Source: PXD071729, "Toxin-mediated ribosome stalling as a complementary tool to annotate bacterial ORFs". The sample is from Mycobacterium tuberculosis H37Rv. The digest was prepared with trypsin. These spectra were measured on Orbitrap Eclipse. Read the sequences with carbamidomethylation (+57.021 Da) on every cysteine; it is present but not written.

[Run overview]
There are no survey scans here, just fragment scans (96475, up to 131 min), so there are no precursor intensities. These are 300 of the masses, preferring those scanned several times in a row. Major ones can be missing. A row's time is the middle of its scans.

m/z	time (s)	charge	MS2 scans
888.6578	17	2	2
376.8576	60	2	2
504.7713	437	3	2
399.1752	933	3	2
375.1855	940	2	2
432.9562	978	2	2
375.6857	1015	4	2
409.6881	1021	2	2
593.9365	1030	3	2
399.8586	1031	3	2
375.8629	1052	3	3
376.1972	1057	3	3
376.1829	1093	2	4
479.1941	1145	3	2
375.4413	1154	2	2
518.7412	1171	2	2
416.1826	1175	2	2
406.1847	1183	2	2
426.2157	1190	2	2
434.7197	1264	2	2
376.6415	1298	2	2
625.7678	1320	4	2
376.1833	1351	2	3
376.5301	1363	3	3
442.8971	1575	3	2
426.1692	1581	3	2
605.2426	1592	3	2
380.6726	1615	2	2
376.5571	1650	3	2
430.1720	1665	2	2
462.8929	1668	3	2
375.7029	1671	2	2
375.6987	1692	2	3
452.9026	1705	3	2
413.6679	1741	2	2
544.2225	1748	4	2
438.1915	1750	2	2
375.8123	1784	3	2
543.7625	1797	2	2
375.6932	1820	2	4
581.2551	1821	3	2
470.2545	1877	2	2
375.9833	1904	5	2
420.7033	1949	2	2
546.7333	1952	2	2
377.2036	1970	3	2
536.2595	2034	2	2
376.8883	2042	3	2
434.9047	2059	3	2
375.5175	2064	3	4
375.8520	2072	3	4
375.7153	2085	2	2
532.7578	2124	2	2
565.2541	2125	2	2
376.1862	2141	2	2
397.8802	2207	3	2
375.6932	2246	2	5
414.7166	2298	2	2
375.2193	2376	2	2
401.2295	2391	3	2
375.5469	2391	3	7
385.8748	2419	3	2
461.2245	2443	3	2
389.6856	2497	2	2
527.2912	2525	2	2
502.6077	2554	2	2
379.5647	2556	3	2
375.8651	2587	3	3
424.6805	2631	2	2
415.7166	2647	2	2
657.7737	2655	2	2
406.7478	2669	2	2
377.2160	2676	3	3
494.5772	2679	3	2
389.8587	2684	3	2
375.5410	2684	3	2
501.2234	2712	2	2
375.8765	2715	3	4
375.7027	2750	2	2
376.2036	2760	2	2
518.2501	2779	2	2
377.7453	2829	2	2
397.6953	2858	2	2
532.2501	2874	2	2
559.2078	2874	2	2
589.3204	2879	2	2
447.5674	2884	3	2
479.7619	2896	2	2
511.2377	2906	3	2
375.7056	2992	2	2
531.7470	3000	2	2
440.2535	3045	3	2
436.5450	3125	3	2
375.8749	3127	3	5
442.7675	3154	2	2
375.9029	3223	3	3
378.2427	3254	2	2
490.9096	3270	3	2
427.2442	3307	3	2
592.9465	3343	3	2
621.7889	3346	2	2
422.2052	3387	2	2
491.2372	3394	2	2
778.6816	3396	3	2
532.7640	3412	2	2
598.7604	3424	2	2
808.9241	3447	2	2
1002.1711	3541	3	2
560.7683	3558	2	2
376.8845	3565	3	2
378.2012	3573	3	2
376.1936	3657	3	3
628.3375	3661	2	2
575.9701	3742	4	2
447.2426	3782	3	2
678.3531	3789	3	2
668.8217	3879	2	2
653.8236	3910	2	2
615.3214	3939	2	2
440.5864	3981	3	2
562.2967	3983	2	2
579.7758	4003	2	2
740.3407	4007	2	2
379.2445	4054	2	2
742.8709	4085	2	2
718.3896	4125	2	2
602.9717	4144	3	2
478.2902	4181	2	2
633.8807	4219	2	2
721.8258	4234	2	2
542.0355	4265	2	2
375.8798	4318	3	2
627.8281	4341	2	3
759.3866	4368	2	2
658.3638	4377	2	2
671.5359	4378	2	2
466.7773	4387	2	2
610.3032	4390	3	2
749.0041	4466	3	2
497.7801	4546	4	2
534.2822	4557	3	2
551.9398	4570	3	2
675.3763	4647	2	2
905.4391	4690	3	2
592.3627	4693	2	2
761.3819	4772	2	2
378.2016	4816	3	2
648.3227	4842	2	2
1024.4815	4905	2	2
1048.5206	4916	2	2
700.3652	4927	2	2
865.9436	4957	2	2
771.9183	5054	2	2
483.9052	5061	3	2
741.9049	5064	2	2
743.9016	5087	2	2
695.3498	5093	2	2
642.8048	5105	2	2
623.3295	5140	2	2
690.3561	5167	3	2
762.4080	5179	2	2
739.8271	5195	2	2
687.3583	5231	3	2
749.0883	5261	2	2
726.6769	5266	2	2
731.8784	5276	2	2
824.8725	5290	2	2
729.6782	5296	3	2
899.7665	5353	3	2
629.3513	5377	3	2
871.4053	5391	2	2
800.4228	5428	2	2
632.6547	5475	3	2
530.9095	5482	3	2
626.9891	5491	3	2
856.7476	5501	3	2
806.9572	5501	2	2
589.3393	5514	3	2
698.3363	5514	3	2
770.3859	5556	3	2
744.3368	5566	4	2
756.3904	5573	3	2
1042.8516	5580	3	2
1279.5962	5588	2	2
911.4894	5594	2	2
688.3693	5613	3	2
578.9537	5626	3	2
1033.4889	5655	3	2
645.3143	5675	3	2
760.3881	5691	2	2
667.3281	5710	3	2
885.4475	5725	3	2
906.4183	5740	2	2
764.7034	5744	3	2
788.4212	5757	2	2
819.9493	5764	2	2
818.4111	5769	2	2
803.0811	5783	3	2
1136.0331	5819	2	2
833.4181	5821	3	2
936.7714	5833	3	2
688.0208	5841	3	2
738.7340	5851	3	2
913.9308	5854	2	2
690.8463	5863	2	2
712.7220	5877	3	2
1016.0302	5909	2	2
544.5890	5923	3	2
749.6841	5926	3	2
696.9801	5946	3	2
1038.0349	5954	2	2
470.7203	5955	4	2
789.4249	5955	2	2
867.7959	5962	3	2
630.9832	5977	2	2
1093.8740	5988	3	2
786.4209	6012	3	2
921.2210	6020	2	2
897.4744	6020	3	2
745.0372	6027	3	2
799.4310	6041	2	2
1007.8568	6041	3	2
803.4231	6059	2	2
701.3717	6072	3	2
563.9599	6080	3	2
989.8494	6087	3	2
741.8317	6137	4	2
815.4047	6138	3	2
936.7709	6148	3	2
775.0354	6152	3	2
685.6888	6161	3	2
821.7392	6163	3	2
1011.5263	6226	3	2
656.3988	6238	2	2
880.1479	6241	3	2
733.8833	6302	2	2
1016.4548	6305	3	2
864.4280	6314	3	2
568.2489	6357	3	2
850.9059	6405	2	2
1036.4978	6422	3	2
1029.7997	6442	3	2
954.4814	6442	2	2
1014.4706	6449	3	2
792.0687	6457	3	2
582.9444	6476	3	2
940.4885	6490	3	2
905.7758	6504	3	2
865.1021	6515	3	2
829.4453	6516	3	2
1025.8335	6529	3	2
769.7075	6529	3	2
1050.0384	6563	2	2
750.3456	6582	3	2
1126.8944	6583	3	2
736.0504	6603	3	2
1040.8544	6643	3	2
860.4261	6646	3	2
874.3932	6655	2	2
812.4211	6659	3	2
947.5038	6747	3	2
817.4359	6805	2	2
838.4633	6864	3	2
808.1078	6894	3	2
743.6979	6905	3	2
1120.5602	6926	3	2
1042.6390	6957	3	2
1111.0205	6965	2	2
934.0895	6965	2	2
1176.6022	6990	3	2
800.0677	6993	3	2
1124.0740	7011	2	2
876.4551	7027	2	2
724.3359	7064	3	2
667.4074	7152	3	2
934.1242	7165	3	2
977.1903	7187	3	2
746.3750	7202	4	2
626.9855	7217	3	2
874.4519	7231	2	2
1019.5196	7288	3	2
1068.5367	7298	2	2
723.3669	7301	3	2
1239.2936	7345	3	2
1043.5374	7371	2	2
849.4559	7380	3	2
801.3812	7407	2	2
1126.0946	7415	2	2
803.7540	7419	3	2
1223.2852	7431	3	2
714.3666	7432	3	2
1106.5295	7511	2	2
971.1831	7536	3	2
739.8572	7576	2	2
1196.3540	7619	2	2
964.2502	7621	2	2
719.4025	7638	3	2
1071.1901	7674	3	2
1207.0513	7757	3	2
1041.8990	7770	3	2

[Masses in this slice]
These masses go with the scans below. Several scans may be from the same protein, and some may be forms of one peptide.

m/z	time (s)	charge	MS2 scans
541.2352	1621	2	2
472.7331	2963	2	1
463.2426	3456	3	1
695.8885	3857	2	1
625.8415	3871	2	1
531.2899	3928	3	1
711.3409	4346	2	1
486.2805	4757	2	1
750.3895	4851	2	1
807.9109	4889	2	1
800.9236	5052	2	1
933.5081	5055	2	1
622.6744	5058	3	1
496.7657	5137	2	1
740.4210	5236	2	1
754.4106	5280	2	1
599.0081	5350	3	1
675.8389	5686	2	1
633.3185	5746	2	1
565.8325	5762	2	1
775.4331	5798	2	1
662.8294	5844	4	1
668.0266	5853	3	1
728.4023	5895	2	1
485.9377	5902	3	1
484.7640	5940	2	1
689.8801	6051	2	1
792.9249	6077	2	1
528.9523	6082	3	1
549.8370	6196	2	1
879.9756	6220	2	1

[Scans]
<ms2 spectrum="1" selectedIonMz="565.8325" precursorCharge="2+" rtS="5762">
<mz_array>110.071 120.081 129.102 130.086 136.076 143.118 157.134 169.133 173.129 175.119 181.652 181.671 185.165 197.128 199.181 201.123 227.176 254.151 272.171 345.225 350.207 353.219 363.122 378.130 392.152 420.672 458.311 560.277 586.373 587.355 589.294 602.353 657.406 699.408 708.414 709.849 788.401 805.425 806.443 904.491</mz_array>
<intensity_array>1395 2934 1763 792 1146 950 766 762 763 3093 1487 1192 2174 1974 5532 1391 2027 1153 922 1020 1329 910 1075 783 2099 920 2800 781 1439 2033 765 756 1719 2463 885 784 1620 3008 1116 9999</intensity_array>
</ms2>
Peak assignments: 175.12 is y1 +R, 345.23 is y3 +VA, 458.31 is y4 +L, 587.36 is y5 +E, 805.43 is y6 +W(+31.99), 904.49 is y7 +V, 227.18 is b2 +LI, 788.40 is y6-NH3, 199.18 is a2
Potential peptides:
1. LIVW(+31.99)ELVAR (high, 90%)
Protein: Uncharacterized protein Rv0906 (Rv0906, P9WKP3)

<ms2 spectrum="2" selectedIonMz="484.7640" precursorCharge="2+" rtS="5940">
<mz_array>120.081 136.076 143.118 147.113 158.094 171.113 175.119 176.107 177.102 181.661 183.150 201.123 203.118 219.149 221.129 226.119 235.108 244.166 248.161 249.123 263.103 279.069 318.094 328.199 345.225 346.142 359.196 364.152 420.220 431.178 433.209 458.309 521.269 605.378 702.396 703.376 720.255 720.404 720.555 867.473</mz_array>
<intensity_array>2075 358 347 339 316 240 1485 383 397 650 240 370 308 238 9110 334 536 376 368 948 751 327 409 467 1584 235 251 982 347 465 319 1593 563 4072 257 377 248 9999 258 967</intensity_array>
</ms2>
Peak assignments: 175.12 is y1 +R, 345.23 is y3 +GI, 458.31 is y4 +L, 605.38 is y5 +F, 720.40 is y6 +D, 867.47 is y7 +F, 249.12 is b2 +TF, 364.15 is b3 +D, 158.09 is y1-NH3, 328.20 is y3-NH3, 702.40 is y6-H2O, 703.38 is y6-NH3, 346.14 is b3-H2O, 221.13 is a2, 143.12 is int LG-CO, 171.11 is int LG, 235.11 is int FD-CO, 263.10 is int FD, 433.21 is int DFLG, 120.08 is immonium F
Potential peptides:
1. TFDFLGIR (very high, 99%)
Protein: Esterase Rv1288 (Rv1288, P9WM39)

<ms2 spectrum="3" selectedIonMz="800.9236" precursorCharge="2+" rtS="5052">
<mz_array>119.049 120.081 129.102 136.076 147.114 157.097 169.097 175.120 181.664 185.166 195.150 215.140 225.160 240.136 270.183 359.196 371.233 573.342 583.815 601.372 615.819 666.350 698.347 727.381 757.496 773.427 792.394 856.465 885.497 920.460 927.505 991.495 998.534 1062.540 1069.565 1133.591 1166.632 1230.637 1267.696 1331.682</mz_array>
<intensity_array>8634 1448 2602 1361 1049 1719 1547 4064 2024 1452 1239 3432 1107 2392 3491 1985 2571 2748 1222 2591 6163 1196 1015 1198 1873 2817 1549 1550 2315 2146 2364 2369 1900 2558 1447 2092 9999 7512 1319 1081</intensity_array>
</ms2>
Peak assignments: 175.12 is y1 +R, 601.37 is y5, 773.43 is y7 +GD, 920.46 is y8 +M(+15.99), 991.50 is y9 +A, 1062.54 is y10 +A, 1133.59 is y11 +A, 1230.64 is y12 +P, 615.82 is y12^2, 1331.68 is y13 +T, 666.35 is y13^2, 157.10 is b2 +GV, 270.18 is b3 +L, 371.23 is b4 +T, 856.47 is y8-CH4SO, 927.51 is y9-CH4SO, 998.53 is y10-CH4SO, 1166.63 is y12-CH4SO, 583.82 is y12-CH4SO^2, 129.10 is a2, 169.10 is int PA, 215.14 is int LT, 240.14 is int PAA
Potential peptides:
1. GVLTPAAAM(+15.99)GDALLER (very high, 99%)
Protein: Putative trans-acting enoyl reductase Rv2449c (Rv2449c, O53176)

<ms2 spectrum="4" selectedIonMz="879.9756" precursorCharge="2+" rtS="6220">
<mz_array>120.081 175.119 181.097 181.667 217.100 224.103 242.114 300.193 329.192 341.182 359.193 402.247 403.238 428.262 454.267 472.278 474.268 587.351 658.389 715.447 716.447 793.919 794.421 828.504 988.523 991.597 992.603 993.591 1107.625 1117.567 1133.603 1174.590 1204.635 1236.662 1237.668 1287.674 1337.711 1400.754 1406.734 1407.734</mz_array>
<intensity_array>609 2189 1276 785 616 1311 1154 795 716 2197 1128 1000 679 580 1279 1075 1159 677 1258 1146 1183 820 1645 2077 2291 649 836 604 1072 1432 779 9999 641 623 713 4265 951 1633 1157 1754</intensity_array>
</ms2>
Peak assignments: 175.12 is y1 +R, 474.27 is y4 +ALD, 587.35 is y5 +L, 658.39 is y6 +A, 988.52 is y9 +CGL, 1117.57 is y10 +E, 1174.59 is y11 +G, 1287.67 is y12 +L, 1400.75 is y13 +L, 359.19 is b4, 472.28 is b5 +L, 242.11 is b3-H2O, 341.18 is b4-H2O, 454.27 is b5-H2O, 300.19 is int SVL
Potential peptides:
1. ATSVLLGECGLALALDR (very high, 99%)
Protein: Putative trans-acting enoyl reductase Rv2449c (Rv2449c, O53176)

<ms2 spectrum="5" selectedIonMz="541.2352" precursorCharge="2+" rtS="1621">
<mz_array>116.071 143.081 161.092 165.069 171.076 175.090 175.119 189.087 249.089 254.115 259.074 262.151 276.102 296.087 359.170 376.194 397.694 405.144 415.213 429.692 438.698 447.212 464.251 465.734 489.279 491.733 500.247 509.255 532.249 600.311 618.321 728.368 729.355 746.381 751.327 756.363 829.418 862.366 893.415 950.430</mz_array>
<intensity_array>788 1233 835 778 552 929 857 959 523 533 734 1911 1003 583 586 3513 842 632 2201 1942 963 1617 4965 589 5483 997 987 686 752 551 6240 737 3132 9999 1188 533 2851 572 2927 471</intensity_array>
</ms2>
Peak assignments: 464.25 is y4, 751.33 is y7 +DGD, 950.43 is y9 +AQ, 862.37 is y8-NH3, 175.09 is a2
Potential peptides:
1. MAQDGDPGYK (high, 90%)
Protein: Putative trans-acting enoyl reductase Rv2449c (Rv2449c, O53176)
Probable co-eluting peptide: STM(+15.99)QELNSR, 2+, precursor 541.25. Ions: 175.12 is y1, 189.09 is b2, 262.15 is y2, 376.19 is y3, 489.28 is y4, 618.32 is y5, 746.38 is y6, 893.42 is y7

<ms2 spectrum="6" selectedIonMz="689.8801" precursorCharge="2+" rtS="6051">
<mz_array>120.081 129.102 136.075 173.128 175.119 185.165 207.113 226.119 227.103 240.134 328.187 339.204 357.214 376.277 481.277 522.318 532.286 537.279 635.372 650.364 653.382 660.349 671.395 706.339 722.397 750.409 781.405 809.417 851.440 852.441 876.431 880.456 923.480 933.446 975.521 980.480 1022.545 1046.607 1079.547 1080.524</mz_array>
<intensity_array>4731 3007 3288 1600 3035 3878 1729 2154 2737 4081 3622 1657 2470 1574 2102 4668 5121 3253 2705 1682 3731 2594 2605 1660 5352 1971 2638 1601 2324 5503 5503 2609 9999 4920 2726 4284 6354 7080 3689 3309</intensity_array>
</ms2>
Peak assignments: 175.12 is y1 +R, 537.28 is y5, 650.36 is y6 +L, 781.41 is y7 +M, 852.44 is y8 +A, 923.48 is y9 +A, 1022.55 is y10 +V, 357.21 is b4, 240.13 is b3-H2O, 339.20 is b4-H2O, 136.08 is immonium Y
Potential peptides:
1. VSAVVAAMLGAYAR (very high, 99%)
Protein: PE family protein PE17 (PE17, L7N681)
Probable co-eluting peptide: LVDVPELGYFGTDQPYPR, 3+, precursor 689.35. Ions: 328.19 is b3, 532.29 is y4, 660.35 is y5, 933.45 is y8

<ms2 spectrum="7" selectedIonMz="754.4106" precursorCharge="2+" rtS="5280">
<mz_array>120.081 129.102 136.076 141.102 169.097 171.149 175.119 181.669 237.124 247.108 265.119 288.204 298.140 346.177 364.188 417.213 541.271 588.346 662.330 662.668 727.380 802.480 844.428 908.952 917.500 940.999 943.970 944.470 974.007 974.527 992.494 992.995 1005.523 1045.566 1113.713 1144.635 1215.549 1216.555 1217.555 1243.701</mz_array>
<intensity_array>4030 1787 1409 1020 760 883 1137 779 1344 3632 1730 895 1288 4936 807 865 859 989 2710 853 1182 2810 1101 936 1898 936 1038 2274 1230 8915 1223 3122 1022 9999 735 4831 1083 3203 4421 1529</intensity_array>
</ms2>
Peak assignments: 175.12 is y1 +R, 588.35 is y6, 802.48 is y8 +TL, 917.50 is y9 +D, 974.53 is y10 +G, 1045.57 is y11 +A, 1144.64 is y12 +V, 1243.70 is y13 +V, 265.12 is b2 +YT, 364.19 is b3 +V, 247.11 is b2-H2O, 346.18 is b3-H2O, 237.12 is a2, 136.08 is immonium Y
Potential peptides:
1. YTVVAGDTLSALAAR (very high, 99%)
Protein: Esterase Rv1288 (Rv1288, P9WM39)

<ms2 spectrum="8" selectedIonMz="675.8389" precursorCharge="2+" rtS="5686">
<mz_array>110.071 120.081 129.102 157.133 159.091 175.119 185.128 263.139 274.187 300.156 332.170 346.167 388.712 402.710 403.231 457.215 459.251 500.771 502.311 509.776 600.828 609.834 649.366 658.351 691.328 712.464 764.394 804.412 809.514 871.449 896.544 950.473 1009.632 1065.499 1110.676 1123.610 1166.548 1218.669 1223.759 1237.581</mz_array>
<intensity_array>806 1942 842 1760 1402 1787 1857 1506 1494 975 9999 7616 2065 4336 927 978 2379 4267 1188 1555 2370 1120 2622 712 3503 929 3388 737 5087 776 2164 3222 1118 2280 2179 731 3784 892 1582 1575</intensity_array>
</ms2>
Peak assignments: 175.12 is y1 +R, 274.19 is y2 +V, 403.23 is y3 +E, 649.37 is y5 +FV, 764.39 is y6 +D, 950.47 is y7 +W, 1065.50 is y8 +D, 1166.55 is y9 +T, 1237.58 is y10 +A, 185.13 is b2 +IA, 157.13 is a2, 120.08 is immonium F, 159.09 is immonium W
Potential peptides:
1. IATDWDFVEVR (very high, 99%)
Protein: DNA ligase D polymerase domain-containing protein (Rv3730c, O69697)
Probable co-eluting peptide: GRENPHILTLSPPILLEK, 3+, precursor 676.39. Ions: 457.22 is b4, 691.33 is b6, 712.46 is y6, 804.41 is b7, 809.51 is y7, 896.54 is y8, 1009.63 is y9, 1110.68 is y10, 1223.76 is y11

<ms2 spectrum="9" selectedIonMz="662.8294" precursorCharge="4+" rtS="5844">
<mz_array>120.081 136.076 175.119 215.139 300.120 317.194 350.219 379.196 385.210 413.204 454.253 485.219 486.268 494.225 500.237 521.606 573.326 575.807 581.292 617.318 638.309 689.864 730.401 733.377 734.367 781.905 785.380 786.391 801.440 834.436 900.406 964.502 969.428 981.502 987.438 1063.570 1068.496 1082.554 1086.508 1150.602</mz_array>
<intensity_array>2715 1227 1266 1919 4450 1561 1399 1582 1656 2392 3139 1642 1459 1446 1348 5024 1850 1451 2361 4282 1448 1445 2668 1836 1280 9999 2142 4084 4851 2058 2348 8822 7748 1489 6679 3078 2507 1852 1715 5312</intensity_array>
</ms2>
Peak assignments: 175.12 is y1 +R, 317.19 is y3 +AA, 454.25 is y4 +H, 617.32 is y5 +Y, 730.40 is y6 +L, 801.44 is y7 +A, 964.50 is y8 +Y, 1063.57 is y9 +V, 1150.60 is y10 +S, 575.81 is y10^2, 689.86 is y12^2 +DL, 733.38 is y13^2 +S, 781.91 is y14^2 +P, 521.61 is y14^3, 350.22 is b3 +IVH, 581.29 is b5 +AC, 638.31 is b6 +G, 785.38 is b7 +F, 900.41 is b8 +D, 987.44 is b9 +S, 494.23 is b9^2, 1086.51 is b10 +V, 969.43 is b9-H2O, 485.22 is b9-H2O^2, 1068.50 is b10-H2O, 300.12 is int PSD, 413.20 is int PSDL, 500.24 is int PSDLS, 120.08 is immonium F, 136.08 is immonium Y
Potential peptides:
1. IVHACGFDSVPSDLSVYALYHAAR (very high, 99%)
Protein: Putative trans-acting enoyl reductase Rv2449c (Rv2449c, O53176)

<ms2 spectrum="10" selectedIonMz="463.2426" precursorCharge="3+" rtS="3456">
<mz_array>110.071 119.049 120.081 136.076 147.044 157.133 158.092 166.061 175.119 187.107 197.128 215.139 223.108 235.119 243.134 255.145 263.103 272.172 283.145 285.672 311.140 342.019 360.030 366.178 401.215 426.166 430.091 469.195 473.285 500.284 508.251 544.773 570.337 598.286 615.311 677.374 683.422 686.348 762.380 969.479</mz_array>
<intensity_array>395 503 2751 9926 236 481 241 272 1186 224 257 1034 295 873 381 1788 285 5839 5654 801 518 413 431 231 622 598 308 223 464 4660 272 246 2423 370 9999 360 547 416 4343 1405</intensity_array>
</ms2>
Peak assignments: 175.12 is y1 +R, 500.28 is y4 +PVE, 686.35 is y6 +GE, 969.48 is y8 +PW, 158.09 is y1-NH3, 544.77 is y9-H2O^2, 157.13 is a2, 110.07 is immonium H
Potential peptides:
1. LAPHPWGEPVER (high, 90%)
Protein: Uncharacterized protein Rv0906 (Rv0906, P9WKP3)
Probable co-eluting peptide: YFDVEPR, 2+, precursor 463.22. Ions: 272.17 is y2, 311.14 is b2, 401.22 is y3, 426.17 is b3, 615.31 is y5, 762.38 is y6

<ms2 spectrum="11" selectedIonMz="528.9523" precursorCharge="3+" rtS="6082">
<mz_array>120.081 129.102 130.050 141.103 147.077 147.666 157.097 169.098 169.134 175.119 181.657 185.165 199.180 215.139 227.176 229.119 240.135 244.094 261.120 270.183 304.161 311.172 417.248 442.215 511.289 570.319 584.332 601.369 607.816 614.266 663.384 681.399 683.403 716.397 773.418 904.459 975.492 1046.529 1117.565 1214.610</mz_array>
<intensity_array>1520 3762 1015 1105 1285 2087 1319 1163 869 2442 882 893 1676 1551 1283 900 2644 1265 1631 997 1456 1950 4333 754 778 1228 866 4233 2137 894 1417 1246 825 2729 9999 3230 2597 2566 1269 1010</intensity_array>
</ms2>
Against scan 3, this peptide measures about 16.00 Da lighter. Shared peaks include that scan's b2, b3, y1, y5 and y7. Moved by the same mass, divided by the ion's charge: scan 3's y8 to 904.46, y9 to 975.49, y10 to 1046.53, y12^2 to 607.82.
Peak assignments: 175.12 is y1 +R, 304.16 is y2 +E, 417.25 is y3 +L, 601.37 is y5 +AL, 716.40 is y6 +D, 773.42 is y7 +G, 904.46 is y8 +M, 975.49 is y9 +A, 1046.53 is y10 +A, 1117.57 is y11 +A, 1214.61 is y12 +P, 607.82 is y12^2, 157.10 is b2 +GV, 270.18 is b3 +L, 681.40 is b8, 663.38 is b8-H2O, 129.10 is a2, 141.10 is int PA-CO, 169.10 is int PA, 199.18 is int LL-CO, 215.14 is int LT, 227.18 is int LL, 240.14 is int PAA, 244.09 is int GDA, 311.17 is int PAAA, 442.22 is int PAAAM
Potential peptides:
1. GVLTPAAAMGDALLER (very high, 99%)
Protein: Putative trans-acting enoyl reductase Rv2449c (Rv2449c, O53176)

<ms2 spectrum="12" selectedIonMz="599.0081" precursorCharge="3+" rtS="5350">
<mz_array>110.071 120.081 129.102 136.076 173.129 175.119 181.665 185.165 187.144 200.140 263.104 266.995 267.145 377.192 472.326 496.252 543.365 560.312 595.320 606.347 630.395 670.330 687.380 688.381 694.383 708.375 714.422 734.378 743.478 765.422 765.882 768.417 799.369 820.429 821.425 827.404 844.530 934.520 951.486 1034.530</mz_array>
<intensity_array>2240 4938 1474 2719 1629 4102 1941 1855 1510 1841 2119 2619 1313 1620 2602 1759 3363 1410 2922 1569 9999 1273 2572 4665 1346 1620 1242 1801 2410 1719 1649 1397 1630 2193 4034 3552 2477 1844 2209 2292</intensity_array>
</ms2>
Peak assignments: 175.12 is y1 +R, 472.33 is y4 +LAL, 543.37 is y5 +A, 630.40 is y6 +S, 743.48 is y7 +L, 844.53 is y8 +T, 496.25 is b5, 595.32 is b6 +V, 694.38 is b7 +V, 765.42 is b8 +A, 951.49 is b10 +GE, 1034.53 is b11-H2O, 110.07 is immonium H
Potential peptides:
1. VSTHAVVAGETLSALALR (very high, 99%)
Protein: Esterase Rv1288 (Rv1288, P9WM39)

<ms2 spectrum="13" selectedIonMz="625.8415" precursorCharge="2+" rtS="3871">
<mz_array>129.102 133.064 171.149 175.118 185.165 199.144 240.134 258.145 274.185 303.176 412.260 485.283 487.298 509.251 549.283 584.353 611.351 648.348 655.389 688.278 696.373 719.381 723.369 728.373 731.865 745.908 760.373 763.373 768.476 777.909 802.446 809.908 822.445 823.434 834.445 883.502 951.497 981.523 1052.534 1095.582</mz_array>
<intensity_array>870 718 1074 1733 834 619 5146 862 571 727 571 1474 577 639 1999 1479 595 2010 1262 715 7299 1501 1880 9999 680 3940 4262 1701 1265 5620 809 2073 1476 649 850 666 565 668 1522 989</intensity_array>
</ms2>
Peak assignments: 175.12 is y1 +R, 723.37 is y7, 822.45 is y8 +V, 1052.53 is y10 +TE, 199.14 is b2 +VV, 648.35 is y6-H2O, 171.15 is a2
Potential peptides:
1. VVTEVGSALYGR (high, 90%)
Protein: Uncharacterized protein Rv2886c (Rv2886c, P9WL35)

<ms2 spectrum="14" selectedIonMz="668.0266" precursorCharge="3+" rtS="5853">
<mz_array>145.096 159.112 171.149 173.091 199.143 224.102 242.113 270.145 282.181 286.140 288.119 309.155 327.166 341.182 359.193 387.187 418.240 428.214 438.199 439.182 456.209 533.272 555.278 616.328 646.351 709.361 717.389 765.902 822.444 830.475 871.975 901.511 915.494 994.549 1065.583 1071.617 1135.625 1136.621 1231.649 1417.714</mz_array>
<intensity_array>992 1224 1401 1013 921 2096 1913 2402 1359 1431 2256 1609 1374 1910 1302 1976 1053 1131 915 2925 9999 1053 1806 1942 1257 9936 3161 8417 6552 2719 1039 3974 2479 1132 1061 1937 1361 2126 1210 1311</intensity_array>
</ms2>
Relative to scan 4, the neutral mass is about 243.12 Da heavier. Recurring here: that scan's b4. Moved by the same mass: that scan's y1 to 418.24 (y3 here), y4 to 717.39 (y6 here), y5 to 830.48 (y7 here), y6 to 901.51 (y8 here), y9 to 1231.65 (y11 here).
Peak assignments: 418.24 is y3 +RDK, 533.27 is y4 +D, 646.35 is y5 +L, 717.39 is y6 +A, 830.48 is y7 +L, 901.51 is y8 +A, 1071.62 is y10 +GL, 1231.65 is y11 +C, 616.33 is y11^2, 1417.71 is y13 +GE, 709.36 is y13^2, 765.90 is y14^2 +L, 822.44 is y15^2 +L, 871.98 is y16^2 +V, 915.49 is y17^2 +S, 173.09 is b2 +AT, 359.19 is b4 +SV, 242.11 is b3-H2O, 341.18 is b4-H2O, 145.10 is a2
Potential peptides:
1. ATSVLLGECGLALALDRDK (very high, 99%)
Protein: Putative trans-acting enoyl reductase Rv2449c (Rv2449c, O53176)

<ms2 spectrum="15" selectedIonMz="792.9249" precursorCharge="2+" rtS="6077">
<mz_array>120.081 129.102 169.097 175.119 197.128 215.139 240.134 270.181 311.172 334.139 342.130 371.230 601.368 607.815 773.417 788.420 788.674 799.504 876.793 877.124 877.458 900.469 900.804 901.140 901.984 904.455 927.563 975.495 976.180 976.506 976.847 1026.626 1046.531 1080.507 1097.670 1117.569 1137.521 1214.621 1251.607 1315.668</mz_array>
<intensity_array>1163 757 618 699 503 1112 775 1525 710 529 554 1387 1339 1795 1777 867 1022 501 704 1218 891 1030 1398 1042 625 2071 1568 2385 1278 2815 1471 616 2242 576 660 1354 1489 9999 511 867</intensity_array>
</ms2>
The same neutral mass as scan 11, at another charge and at about the same time. Shared peaks include that scan's y5, y7, y8, y9, y10, y11, y12 and y12^2.
Peak assignments: 175.12 is y1 +R, 601.37 is y5, 773.42 is y7 +GD, 904.46 is y8 +M, 975.50 is y9 +A, 1046.53 is y10 +A, 1117.57 is y11 +A, 1214.62 is y12 +P, 607.82 is y12^2, 1315.67 is y13 +T, 270.18 is b3 +GVL, 371.23 is b4 +T, 129.10 is a2, 169.10 is int PA, 197.13 is int LT-H2O, 215.14 is int LT, 240.13 is int PAA, 311.17 is int PAAA, 976.51 is y9 M+1
Potential peptides:
1. GVLTPAAAMGDALLER (very high, 99%)
Protein: Putative trans-acting enoyl reductase Rv2449c (Rv2449c, O53176)

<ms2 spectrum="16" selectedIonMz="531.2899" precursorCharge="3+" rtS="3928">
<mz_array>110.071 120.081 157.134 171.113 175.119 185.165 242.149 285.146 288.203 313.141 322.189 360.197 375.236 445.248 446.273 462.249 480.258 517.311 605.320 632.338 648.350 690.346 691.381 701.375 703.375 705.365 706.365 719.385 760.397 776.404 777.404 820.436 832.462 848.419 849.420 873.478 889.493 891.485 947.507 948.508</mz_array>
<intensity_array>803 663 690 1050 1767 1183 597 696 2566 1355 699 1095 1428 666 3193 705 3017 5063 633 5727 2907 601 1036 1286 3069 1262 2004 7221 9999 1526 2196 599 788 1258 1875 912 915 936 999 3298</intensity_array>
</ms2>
Peak assignments: 175.12 is y1 +R, 288.20 is y2 +I, 375.24 is y3 +S, 446.27 is y4 +A, 517.31 is y5 +A, 632.34 is y6 +D, 703.38 is y7 +A, 760.40 is y8 +G, 873.48 is y9 +L, 322.19 is b3 +ALH, 480.26 is b5 +GT, 648.35 is b7 +PA, 719.39 is b8 +A, 360.20 is b8^2, 889.49 is b10 +LG, 445.25 is b10^2, 462.25 is b5-H2O, 701.38 is b8-H2O, 157.13 is a2, 171.11 is int LG, 242.15 is int ALG, 110.07 is immonium H
Potential peptides:
1. ALHGTPAALGADAASIR (very high, 99%)
Protein: Uncharacterized protein Rv0906 (Rv0906, P9WKP3)

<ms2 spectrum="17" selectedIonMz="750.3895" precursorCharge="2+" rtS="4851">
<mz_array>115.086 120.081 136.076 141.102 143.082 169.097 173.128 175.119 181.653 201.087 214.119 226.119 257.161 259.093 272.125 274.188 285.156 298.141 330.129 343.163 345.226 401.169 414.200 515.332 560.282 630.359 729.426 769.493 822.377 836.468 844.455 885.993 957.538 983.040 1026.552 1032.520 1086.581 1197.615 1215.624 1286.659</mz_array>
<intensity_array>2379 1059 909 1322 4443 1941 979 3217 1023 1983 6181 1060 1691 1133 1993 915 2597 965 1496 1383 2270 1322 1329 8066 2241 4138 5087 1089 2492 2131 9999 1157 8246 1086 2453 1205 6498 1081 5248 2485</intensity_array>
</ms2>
Peak assignments: 175.12 is y1 +R, 274.19 is y2 +V, 345.23 is y3 +A, 515.33 is y5 +GI, 630.36 is y6 +D, 729.43 is y7 +V, 844.46 is y8 +D, 957.54 is y9 +L, 1086.58 is y10 +E, 1215.62 is y11 +E, 1286.66 is y12 +A, 143.08 is b2 +AA, 214.12 is b3 +A, 285.16 is b4 +A, 414.20 is b5 +E, 257.16 is y2-NH3, 1197.62 is y11-H2O, 115.09 is a2, 201.09 is int AE, 259.09 is int EE, 272.13 is int AAE, 330.13 is int AEE, 343.16 is int AAAE, 401.17 is int AAEE
Potential peptides:
1. AAAAEELDVDGIAVR (very high, 99%)
Protein: DNA ligase D polymerase domain-containing protein (Rv3730c, O69697)

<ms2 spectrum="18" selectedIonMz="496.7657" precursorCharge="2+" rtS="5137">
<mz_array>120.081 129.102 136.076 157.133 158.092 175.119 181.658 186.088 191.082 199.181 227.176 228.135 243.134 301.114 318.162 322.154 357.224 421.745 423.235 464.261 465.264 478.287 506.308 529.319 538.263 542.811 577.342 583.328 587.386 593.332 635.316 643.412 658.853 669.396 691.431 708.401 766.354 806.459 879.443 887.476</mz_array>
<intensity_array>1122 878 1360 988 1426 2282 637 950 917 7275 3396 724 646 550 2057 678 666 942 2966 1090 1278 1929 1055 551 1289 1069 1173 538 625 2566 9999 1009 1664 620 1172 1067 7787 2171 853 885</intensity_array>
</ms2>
Peak assignments: 175.12 is y1 +R, 423.24 is y3 +FT, 538.26 is y4 +D, 635.32 is y5 +P, 318.16 is y5^2, 766.35 is y6 +M, 879.44 is y7 +I, 227.18 is b2 +LI, 158.09 is y1-NH3, 199.18 is a2, 120.08 is immonium F
Potential peptides:
1. LIMPDFTR (very high, 99%)
Protein: Esterase Rv1288 (Rv1288, P9WM39)

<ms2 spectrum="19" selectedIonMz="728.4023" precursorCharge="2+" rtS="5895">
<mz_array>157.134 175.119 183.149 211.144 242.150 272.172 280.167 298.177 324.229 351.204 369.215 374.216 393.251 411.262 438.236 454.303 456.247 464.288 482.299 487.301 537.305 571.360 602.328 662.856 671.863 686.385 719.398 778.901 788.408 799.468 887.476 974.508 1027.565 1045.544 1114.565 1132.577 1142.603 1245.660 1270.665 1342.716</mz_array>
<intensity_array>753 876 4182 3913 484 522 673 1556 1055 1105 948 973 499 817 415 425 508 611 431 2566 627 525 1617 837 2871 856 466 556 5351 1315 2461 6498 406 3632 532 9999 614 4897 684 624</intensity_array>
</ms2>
Peak assignments: 175.12 is y1 +R, 374.22 is y3 +AQ, 487.30 is y4 +I, 602.33 is y5 +D, 788.41 is y6 +W, 887.48 is y7 +V, 974.51 is y8 +S, 1045.54 is y9 +A, 1132.58 is y10 +S, 1245.66 is y11 +L, 1342.72 is y12 +P, 671.86 is y12^2, 211.14 is b2 +LP, 324.23 is b3 +L, 411.26 is b4 +S, 482.30 is b5 +A, 1114.57 is y10-H2O, 662.86 is y12-H2O^2, 393.25 is b4-H2O, 464.29 is b5-H2O, 183.15 is a2, 454.30 is a5, 719.40 is precursor-H2O^2, 280.17 is int PLS-H2O, 298.18 is int PLS, 369.22 is int PLSA, 456.25 is int PLSAS
Potential peptides:
1. LPLSASVWDIAQR (very high, 99%)
Protein: Conserved protein (Rv3190A, I6XGJ1)
Probable co-eluting peptide: ALGADDIIDTVVPR, 2+, precursor 727.90. Ions: 242.15 is b3, 272.17 is y2, 571.36 is y5, 686.39 is y6, 799.47 is y7, 1142.60 is y10, 1270.67 is y12

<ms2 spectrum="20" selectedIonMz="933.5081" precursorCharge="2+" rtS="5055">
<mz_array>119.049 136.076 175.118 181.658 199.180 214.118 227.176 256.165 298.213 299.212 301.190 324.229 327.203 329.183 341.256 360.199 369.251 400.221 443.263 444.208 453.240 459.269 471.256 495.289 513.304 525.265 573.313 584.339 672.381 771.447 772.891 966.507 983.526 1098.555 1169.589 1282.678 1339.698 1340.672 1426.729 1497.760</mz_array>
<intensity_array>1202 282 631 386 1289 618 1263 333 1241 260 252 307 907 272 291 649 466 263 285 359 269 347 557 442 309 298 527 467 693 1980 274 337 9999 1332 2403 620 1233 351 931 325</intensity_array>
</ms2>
Peak assignments: 175.12 is y1 +R, 360.20 is y3 +GQ, 459.27 is y4 +V, 573.31 is y5 +N, 672.38 is y6 +V, 771.45 is y7 +V, 983.53 is y9 +PD, 1098.56 is y10 +D, 1169.59 is y11 +A, 1282.68 is y12 +I, 1339.70 is y13 +G, 1426.73 is y14 +S, 1497.76 is y15 +A, 227.18 is b2 +LI, 298.21 is b3 +A, 369.25 is b4 +A, 584.34 is b7 +ASG, 966.51 is y9-NH3, 199.18 is a2, 341.26 is a4, 214.12 is int VN, 256.17 is int IAA, 327.20 is int IAAA, 329.18 is int ASGI, 525.27 is int PDVVN
Potential peptides:
1. LIAAASGIADPDVVNVGQR (very high, 99%)
Protein: Esterase Rv1288 (Rv1288, P9WM39)

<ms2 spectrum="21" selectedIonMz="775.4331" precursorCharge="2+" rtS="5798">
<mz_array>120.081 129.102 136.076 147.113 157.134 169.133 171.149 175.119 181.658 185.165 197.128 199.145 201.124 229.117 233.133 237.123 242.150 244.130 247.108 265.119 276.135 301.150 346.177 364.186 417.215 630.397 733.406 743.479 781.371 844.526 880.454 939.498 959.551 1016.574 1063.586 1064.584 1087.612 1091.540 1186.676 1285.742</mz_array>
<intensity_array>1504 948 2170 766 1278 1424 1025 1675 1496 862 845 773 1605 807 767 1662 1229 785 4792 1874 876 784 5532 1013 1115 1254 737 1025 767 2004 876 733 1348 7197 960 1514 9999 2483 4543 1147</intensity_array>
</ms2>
Peak assignments: 175.12 is y1 +R, 630.40 is y6, 743.48 is y7 +L, 844.53 is y8 +T, 959.55 is y9 +D, 1016.57 is y10 +G, 1087.61 is y11 +A, 1186.68 is y12 +V, 1285.74 is y13 +V, 265.12 is b2 +YT, 364.19 is b3 +V, 247.11 is b2-H2O, 346.18 is b3-H2O, 237.12 is a2, 171.15 is int VV-CO, 199.15 is int VV, 201.12 is int TV, 136.08 is immonium Y
Potential peptides:
1. YTVVAGDTLSALALR (very high, 99%)
Protein: Esterase Rv1288 (Rv1288, P9WM39)

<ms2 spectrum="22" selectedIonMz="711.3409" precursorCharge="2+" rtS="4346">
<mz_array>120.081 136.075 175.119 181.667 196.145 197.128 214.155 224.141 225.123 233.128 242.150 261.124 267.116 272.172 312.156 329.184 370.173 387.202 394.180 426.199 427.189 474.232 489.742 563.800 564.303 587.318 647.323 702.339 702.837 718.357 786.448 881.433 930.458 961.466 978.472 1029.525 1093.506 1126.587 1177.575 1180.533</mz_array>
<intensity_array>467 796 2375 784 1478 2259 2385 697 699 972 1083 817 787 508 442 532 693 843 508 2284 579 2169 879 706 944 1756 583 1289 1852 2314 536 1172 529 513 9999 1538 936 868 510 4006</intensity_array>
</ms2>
Peak assignments: 175.12 is y1 +R, 387.20 is y3 +PD, 474.23 is y4 +S, 587.32 is y5 +L, 718.36 is y6 +M, 881.43 is y7 +Y, 978.47 is y8 +P, 489.74 is y8^2, 1093.51 is y9 +D, 1180.53 is y10 +S, 647.32 is y11^2 +L, 242.15 is b2 +QL, 329.18 is b3 +S, 370.17 is y3-NH3, 224.14 is b2-H2O, 225.12 is b2-NH3, 312.16 is b3-NH3, 426.20 is b4-H2O, 427.19 is b4-NH3, 214.16 is a2, 702.34 is precursor-H2O^2, 702.84 is precursor-NH3^2, 233.13 is int PY-CO, 261.12 is int PY, 136.08 is immonium Y
Potential peptides:
1. QLSDPYMLSPDR (very high, 99%)
Protein: Putative trans-acting enoyl reductase Rv2449c (Rv2449c, O53176)

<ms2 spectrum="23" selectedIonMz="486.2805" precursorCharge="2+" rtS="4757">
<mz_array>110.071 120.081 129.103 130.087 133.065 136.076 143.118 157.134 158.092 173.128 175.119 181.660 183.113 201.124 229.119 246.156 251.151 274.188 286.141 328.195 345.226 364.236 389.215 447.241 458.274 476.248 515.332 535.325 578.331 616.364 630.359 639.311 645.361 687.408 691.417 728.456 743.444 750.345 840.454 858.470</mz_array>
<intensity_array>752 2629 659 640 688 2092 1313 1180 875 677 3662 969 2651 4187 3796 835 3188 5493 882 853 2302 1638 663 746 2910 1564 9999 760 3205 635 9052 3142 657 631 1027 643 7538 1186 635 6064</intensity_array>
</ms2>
Peak assignments: 175.12 is y1 +R, 246.16 is y2 +A, 345.23 is y3 +V, 515.33 is y5 +GI, 630.36 is y6 +D, 743.44 is y7 +L, 858.47 is y8 +D, 229.12 is b2 +LD, 158.09 is y1-NH3, 328.20 is y3-NH3, 840.45 is y8-H2O, 201.12 is a2, 286.14 is int LDG
Potential peptides:
1. LDLDGIVAR (very high, 99%)
Protein: Esterase Rv1288 (Rv1288, P9WM39)
Probable co-eluting peptide: LHLVDLQYSDVR, 3+, precursor 486.60. Ions: 251.15 is b2, 274.19 is y2, 364.24 is b3, 389.22 is y3, 476.25 is y4, 578.33 is b5, 639.31 is y5, 691.42 is b6

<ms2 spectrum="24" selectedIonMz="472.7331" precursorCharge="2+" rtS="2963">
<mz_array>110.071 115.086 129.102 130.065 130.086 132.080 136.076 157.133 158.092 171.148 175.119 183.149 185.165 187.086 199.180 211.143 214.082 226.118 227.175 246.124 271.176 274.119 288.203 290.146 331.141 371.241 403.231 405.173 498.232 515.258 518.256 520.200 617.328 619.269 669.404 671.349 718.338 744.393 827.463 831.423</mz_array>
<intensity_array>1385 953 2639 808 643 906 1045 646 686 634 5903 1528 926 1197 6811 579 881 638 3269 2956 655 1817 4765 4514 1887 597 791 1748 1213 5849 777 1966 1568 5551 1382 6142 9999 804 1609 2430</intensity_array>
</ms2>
Peak assignments: 175.12 is y1 +R, 290.15 is y2 +D, 515.26 is y4 +PQ, 671.35 is y6 +GV, 274.12 is b2 +SW, 331.14 is b3 +G, 158.09 is y1-NH3, 498.23 is y4-NH3, 246.12 is a2
Potential peptides:
1. SWGVPQDR (very high, 99%)
Protein: Uncharacterized protein Rv0906 (Rv0906, P9WKP3)
Probable co-eluting peptide: ILVVDDDR, 2+, precursor 472.76. Ions: 227.18 is b2, 405.17 is y3, 520.20 is y4, 619.27 is y5, 718.34 is y6, 831.42 is y7

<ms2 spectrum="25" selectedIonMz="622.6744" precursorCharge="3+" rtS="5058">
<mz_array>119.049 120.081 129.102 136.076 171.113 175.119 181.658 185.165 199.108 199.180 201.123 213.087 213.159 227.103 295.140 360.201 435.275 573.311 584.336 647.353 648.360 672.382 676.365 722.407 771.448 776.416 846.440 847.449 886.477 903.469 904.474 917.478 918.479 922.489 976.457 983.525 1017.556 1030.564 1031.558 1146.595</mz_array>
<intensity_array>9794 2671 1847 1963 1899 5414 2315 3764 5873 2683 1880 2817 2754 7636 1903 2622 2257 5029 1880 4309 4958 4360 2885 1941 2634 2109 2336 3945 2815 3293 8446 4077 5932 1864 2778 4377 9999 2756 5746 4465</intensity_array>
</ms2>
The same neutral mass as scan 20, at another charge and at about the same time. The peaks in common include that scan's b7, y1, y3, y5, y6, y7 and y9.
Peak assignments: 175.12 is y1 +R, 360.20 is y3 +GQ, 573.31 is y5 +NV, 672.38 is y6 +V, 771.45 is y7 +V, 886.48 is y8 +D, 983.53 is y9 +P, 584.34 is b7, 199.18 is a2
Potential peptides:
1. LIAAASGIADPDVVNVGQR (high, 90%)
Protein: Esterase Rv1288 (Rv1288, P9WM39)

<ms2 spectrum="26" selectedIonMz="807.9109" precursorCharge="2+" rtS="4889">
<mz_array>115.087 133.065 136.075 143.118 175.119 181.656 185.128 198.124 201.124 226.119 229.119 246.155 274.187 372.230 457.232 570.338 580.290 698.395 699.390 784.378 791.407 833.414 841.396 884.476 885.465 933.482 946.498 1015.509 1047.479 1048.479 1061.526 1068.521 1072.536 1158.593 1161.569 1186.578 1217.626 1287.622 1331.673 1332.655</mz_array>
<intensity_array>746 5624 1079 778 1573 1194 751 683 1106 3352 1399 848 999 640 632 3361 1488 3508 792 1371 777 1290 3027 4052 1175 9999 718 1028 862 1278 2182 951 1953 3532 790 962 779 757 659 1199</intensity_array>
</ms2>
Peak assignments: 175.12 is y1 +R, 246.16 is y2 +A, 933.48 is y9, 1061.53 is y10 +Q, 1158.59 is y11 +P, 229.12 is b2 +ID, 457.23 is b4 +LD, 201.12 is a2
Potential peptides:
1. IDLDPQPGTGFVEAR (high, 90%)
Protein: DNA ligase D polymerase domain-containing protein (Rv3730c, O69697)

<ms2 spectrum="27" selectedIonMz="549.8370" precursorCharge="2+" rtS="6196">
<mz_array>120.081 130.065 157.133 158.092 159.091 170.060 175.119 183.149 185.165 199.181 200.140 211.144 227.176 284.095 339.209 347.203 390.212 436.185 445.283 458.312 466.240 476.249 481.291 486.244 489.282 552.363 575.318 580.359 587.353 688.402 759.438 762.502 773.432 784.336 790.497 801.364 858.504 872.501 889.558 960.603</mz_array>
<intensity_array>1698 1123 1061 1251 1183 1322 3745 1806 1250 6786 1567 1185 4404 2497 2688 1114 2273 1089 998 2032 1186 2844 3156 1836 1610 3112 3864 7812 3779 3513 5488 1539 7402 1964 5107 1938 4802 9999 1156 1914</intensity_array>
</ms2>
Compared with scan 1, the neutral mass is about 31.99 Da lighter. Recurring here: scan 1's b2, y1, y4 and y5. Shifted by that mass: scan 1's y6 to 773.43, y7 to 872.50.
Peak assignments: 175.12 is y1 +R, 458.31 is y4 +LVA, 587.35 is y5 +E, 773.43 is y6 +W, 872.50 is y7 +V, 227.18 is b2 +LI, 158.09 is y1-NH3, 199.18 is a2, 159.09 is immonium W
Potential peptides:
1. LIVWELVAR (very high, 99%)
Protein: Uncharacterized protein Rv0906 (Rv0906, P9WKP3)
Probable co-eluting peptide: RLPNVPIVALVETAR, 3+, precursor 550.00. Ions: 347.20 is y3, 476.25 is y4, 481.29 is b4, 575.32 is y5, 580.36 is b5, 688.40 is y6, 759.44 is y7, 790.50 is b7, 858.50 is y8, 889.56 is b8, 960.60 is b9

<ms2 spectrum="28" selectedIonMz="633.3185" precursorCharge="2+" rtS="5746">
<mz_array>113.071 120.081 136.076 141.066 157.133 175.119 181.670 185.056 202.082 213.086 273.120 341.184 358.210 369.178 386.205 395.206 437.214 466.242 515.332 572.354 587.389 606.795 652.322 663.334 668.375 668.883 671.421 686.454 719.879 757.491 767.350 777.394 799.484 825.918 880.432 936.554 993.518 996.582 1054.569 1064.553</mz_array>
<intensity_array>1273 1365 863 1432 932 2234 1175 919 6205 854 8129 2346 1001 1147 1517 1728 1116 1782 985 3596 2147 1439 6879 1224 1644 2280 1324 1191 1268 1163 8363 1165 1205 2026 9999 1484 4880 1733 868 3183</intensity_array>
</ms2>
Peak assignments: 175.12 is y1 +R, 395.21 is y3 +YG, 466.24 is y4 +A, 652.32 is y5 +W, 767.35 is y6 +D, 880.43 is y7 +L, 993.52 is y8 +L, 1064.55 is y9 +A, 202.08 is b2 +SN, 273.12 is b3 +A, 386.21 is b4 +L, 185.06 is b2-NH3, 369.18 is b4-NH3, 358.21 is a4, 136.08 is immonium Y
Potential peptides:
1. SNALLDWAYGR (very high, 99%)
Protein: Putative trans-acting enoyl reductase Rv2449c (Rv2449c, O53176)
Probable co-eluting peptide: LADGTVVITGATGAVGGVLAR, 3+, precursor 633.36. Ions: 515.33 is y5, 572.35 is y6, 671.42 is y7, 799.48 is y9

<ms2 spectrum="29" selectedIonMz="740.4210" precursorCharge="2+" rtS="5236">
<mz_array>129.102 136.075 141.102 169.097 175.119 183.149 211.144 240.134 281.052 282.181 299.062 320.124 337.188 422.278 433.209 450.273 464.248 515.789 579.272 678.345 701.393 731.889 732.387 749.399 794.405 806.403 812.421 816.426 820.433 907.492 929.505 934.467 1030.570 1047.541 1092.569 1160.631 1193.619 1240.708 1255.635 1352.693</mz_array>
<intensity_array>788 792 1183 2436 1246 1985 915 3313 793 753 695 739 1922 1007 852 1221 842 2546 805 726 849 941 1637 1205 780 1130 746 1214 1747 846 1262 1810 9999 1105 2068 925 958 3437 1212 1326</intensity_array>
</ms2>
Peak assignments: 175.12 is y1 +R, 749.40 is y6, 820.43 is y7 +A, 1030.57 is y9 +PL, 515.79 is y9^2, 1240.71 is y11 +PI, 169.10 is b2 +PA, 240.13 is b3 +A, 337.19 is b4 +P, 450.27 is b5 +I, 141.10 is a2, 422.28 is a5, 183.15 is int PI-CO, 211.14 is int PI, 282.18 is int API, 136.08 is immonium Y
Potential peptides:
1. PAAPIPLASPNIYR (very high, 99%)
Protein: Uncharacterized protein Rv0906 (Rv0906, P9WKP3)

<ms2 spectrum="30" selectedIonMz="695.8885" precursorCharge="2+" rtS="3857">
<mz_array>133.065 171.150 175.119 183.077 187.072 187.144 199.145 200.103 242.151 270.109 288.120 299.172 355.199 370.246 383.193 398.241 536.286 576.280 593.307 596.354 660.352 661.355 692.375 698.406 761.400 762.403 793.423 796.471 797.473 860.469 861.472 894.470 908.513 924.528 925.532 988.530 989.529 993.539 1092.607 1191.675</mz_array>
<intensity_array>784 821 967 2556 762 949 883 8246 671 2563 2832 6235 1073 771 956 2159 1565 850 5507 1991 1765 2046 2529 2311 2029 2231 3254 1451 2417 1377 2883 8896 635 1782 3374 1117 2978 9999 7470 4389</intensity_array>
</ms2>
Peak assignments: 175.12 is y1 +R, 536.29 is y4 +PYT, 593.31 is y5 +G, 692.38 is y6 +V, 793.42 is y7 +T, 894.47 is y8 +T, 993.54 is y9 +V, 1092.61 is y10 +V, 1191.68 is y11 +V, 200.10 is b2 +AQ, 299.17 is b3 +V, 398.24 is b4 +V, 576.28 is y5-NH3, 183.08 is b2-NH3, 370.25 is a4, 171.15 is int VV-CO, 199.15 is int VV, 355.20 is int TVGP
Potential peptides:
1. AQVVVTTVGPYTR (very high, 99%)
Protein: Putative trans-acting enoyl reductase Rv2449c (Rv2449c, O53176)
Probable co-eluting peptide: ADTIQVTPQM(+15.99)LR, 2+, precursor 694.86. Ions: 187.07 is b2, 288.12 is b3, 660.35 is y5, 761.40 is y6, 860.47 is y7, 988.53 is y8

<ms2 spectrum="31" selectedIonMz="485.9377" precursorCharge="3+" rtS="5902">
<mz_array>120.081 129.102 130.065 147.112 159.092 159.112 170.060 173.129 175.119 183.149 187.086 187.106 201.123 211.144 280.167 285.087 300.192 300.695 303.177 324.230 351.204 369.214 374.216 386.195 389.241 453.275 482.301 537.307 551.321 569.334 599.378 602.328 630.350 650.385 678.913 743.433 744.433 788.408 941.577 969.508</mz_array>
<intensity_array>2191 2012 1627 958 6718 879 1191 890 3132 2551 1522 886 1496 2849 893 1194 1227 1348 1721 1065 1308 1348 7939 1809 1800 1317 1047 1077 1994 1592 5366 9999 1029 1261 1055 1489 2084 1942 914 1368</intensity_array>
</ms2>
The same neutral mass as scan 19, at another charge and at about the same time. Shared peaks include scan 19's b2, b3, b5, y1, y3, y5 and y6.
Peak assignments: 175.12 is y1 +R, 303.18 is y2 +Q, 374.22 is y3 +A, 602.33 is y5 +DI, 788.41 is y6 +W, 211.14 is b2 +LP, 324.23 is b3 +L, 482.30 is b5 +SA, 569.33 is b6 +S, 969.51 is b9 +VWD, 386.20 is y6-NH3^2, 551.32 is b6-H2O, 650.39 is b7-H2O, 183.15 is a2, 173.13 is int LS-CO, 201.12 is int LS, 369.21 is int PLSA, 159.09 is immonium W
Potential peptides:
1. LPLSASVWDIAQR (very high, 99%)
Protein: Conserved protein (Rv3190A, I6XGJ1)

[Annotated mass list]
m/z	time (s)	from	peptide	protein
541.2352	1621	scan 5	MAQDGDPGYK	Rv2449c
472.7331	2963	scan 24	SWGVPQDR	Rv0906
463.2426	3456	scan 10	LAPHPWGEPVER	Rv0906
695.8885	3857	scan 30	AQVVVTTVGPYTR	Rv2449c
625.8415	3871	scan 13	VVTEVGSALYGR	Rv2886c
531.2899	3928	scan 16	ALHGTPAALGADAASIR	Rv0906
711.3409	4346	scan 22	QLSDPYMLSPDR	Rv2449c
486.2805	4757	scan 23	LDLDGIVAR	Rv1288
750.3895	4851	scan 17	AAAAEELDVDGIAVR	DNA ligase D polymerase domain-containing protein (O69697)
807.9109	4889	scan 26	IDLDPQPGTGFVEAR	DNA ligase D polymerase domain-containing protein (O69697)
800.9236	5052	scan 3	GVLTPAAAM(+15.99)GDALLER	Rv2449c
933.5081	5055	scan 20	LIAAASGIADPDVVNVGQR	Rv1288
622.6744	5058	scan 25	LIAAASGIADPDVVNVGQR	Rv1288
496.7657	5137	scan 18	LIMPDFTR	Rv1288
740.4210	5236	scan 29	PAAPIPLASPNIYR	Rv0906
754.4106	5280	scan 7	YTVVAGDTLSALAAR	Rv1288
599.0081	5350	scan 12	VSTHAVVAGETLSALALR	Rv1288
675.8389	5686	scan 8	IATDWDFVEVR	DNA ligase D polymerase domain-containing protein (O69697)
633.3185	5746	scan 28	SNALLDWAYGR	Rv2449c
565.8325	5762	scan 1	LIVW(+31.99)ELVAR	Rv0906
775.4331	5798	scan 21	YTVVAGDTLSALALR	Rv1288
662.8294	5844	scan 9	IVHACGFDSVPSDLSVYALYHAAR	Rv2449c
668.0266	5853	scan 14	ATSVLLGECGLALALDRDK	Rv2449c
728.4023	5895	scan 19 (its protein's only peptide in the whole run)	LPLSASVWDIAQR	Conserved protein (I6XGJ1) (rests on one peptide)
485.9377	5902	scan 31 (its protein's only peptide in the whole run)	LPLSASVWDIAQR	Conserved protein (I6XGJ1) (rests on one peptide)
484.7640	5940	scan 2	TFDFLGIR	Rv1288
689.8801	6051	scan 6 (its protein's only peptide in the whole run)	VSAVVAAMLGAYAR	PE17 (rests on one peptide)
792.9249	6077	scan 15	GVLTPAAAMGDALLER	Rv2449c
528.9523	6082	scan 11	GVLTPAAAMGDALLER	Rv2449c
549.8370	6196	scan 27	LIVWELVAR	Rv0906
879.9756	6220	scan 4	ATSVLLGECGLALALDR	Rv2449c

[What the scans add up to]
- Scans 1, 10, 16, 24, 27 and 29: 5 peptides of Uncharacterized protein Rv0906 (Rv0906, P9WKP3). These scans cover residues 24-40, 72-80, 86-99, 199-206 and 326-337 of its 372 residues.
- Scans 2, 7, 12, 18, 20, 21, 23 and 25: 7 peptides of Esterase Rv1288 (Rv1288, P9WM39). These scans cover residues 2-19, 29-70, 107-121, 222-229 and 434-442 of its 456 residues.
- Scans 3, 4, 5, 9, 11, 14, 15, 22, 28 and 30: 8 peptides of Putative trans-acting enoyl reductase Rv2449c (Rv2449c, O53176). These scans cover residues 80-92, 136-159, 204-215, 260-270, 355-383 and 389-404 of its 419 residues.
- Scans 8, 17 and 26: 3 peptides of DNA ligase D polymerase domain-containing protein (Rv3730c, O69697). These scans cover residues 2-16, 138-152 and 186-196 of its 346 residues.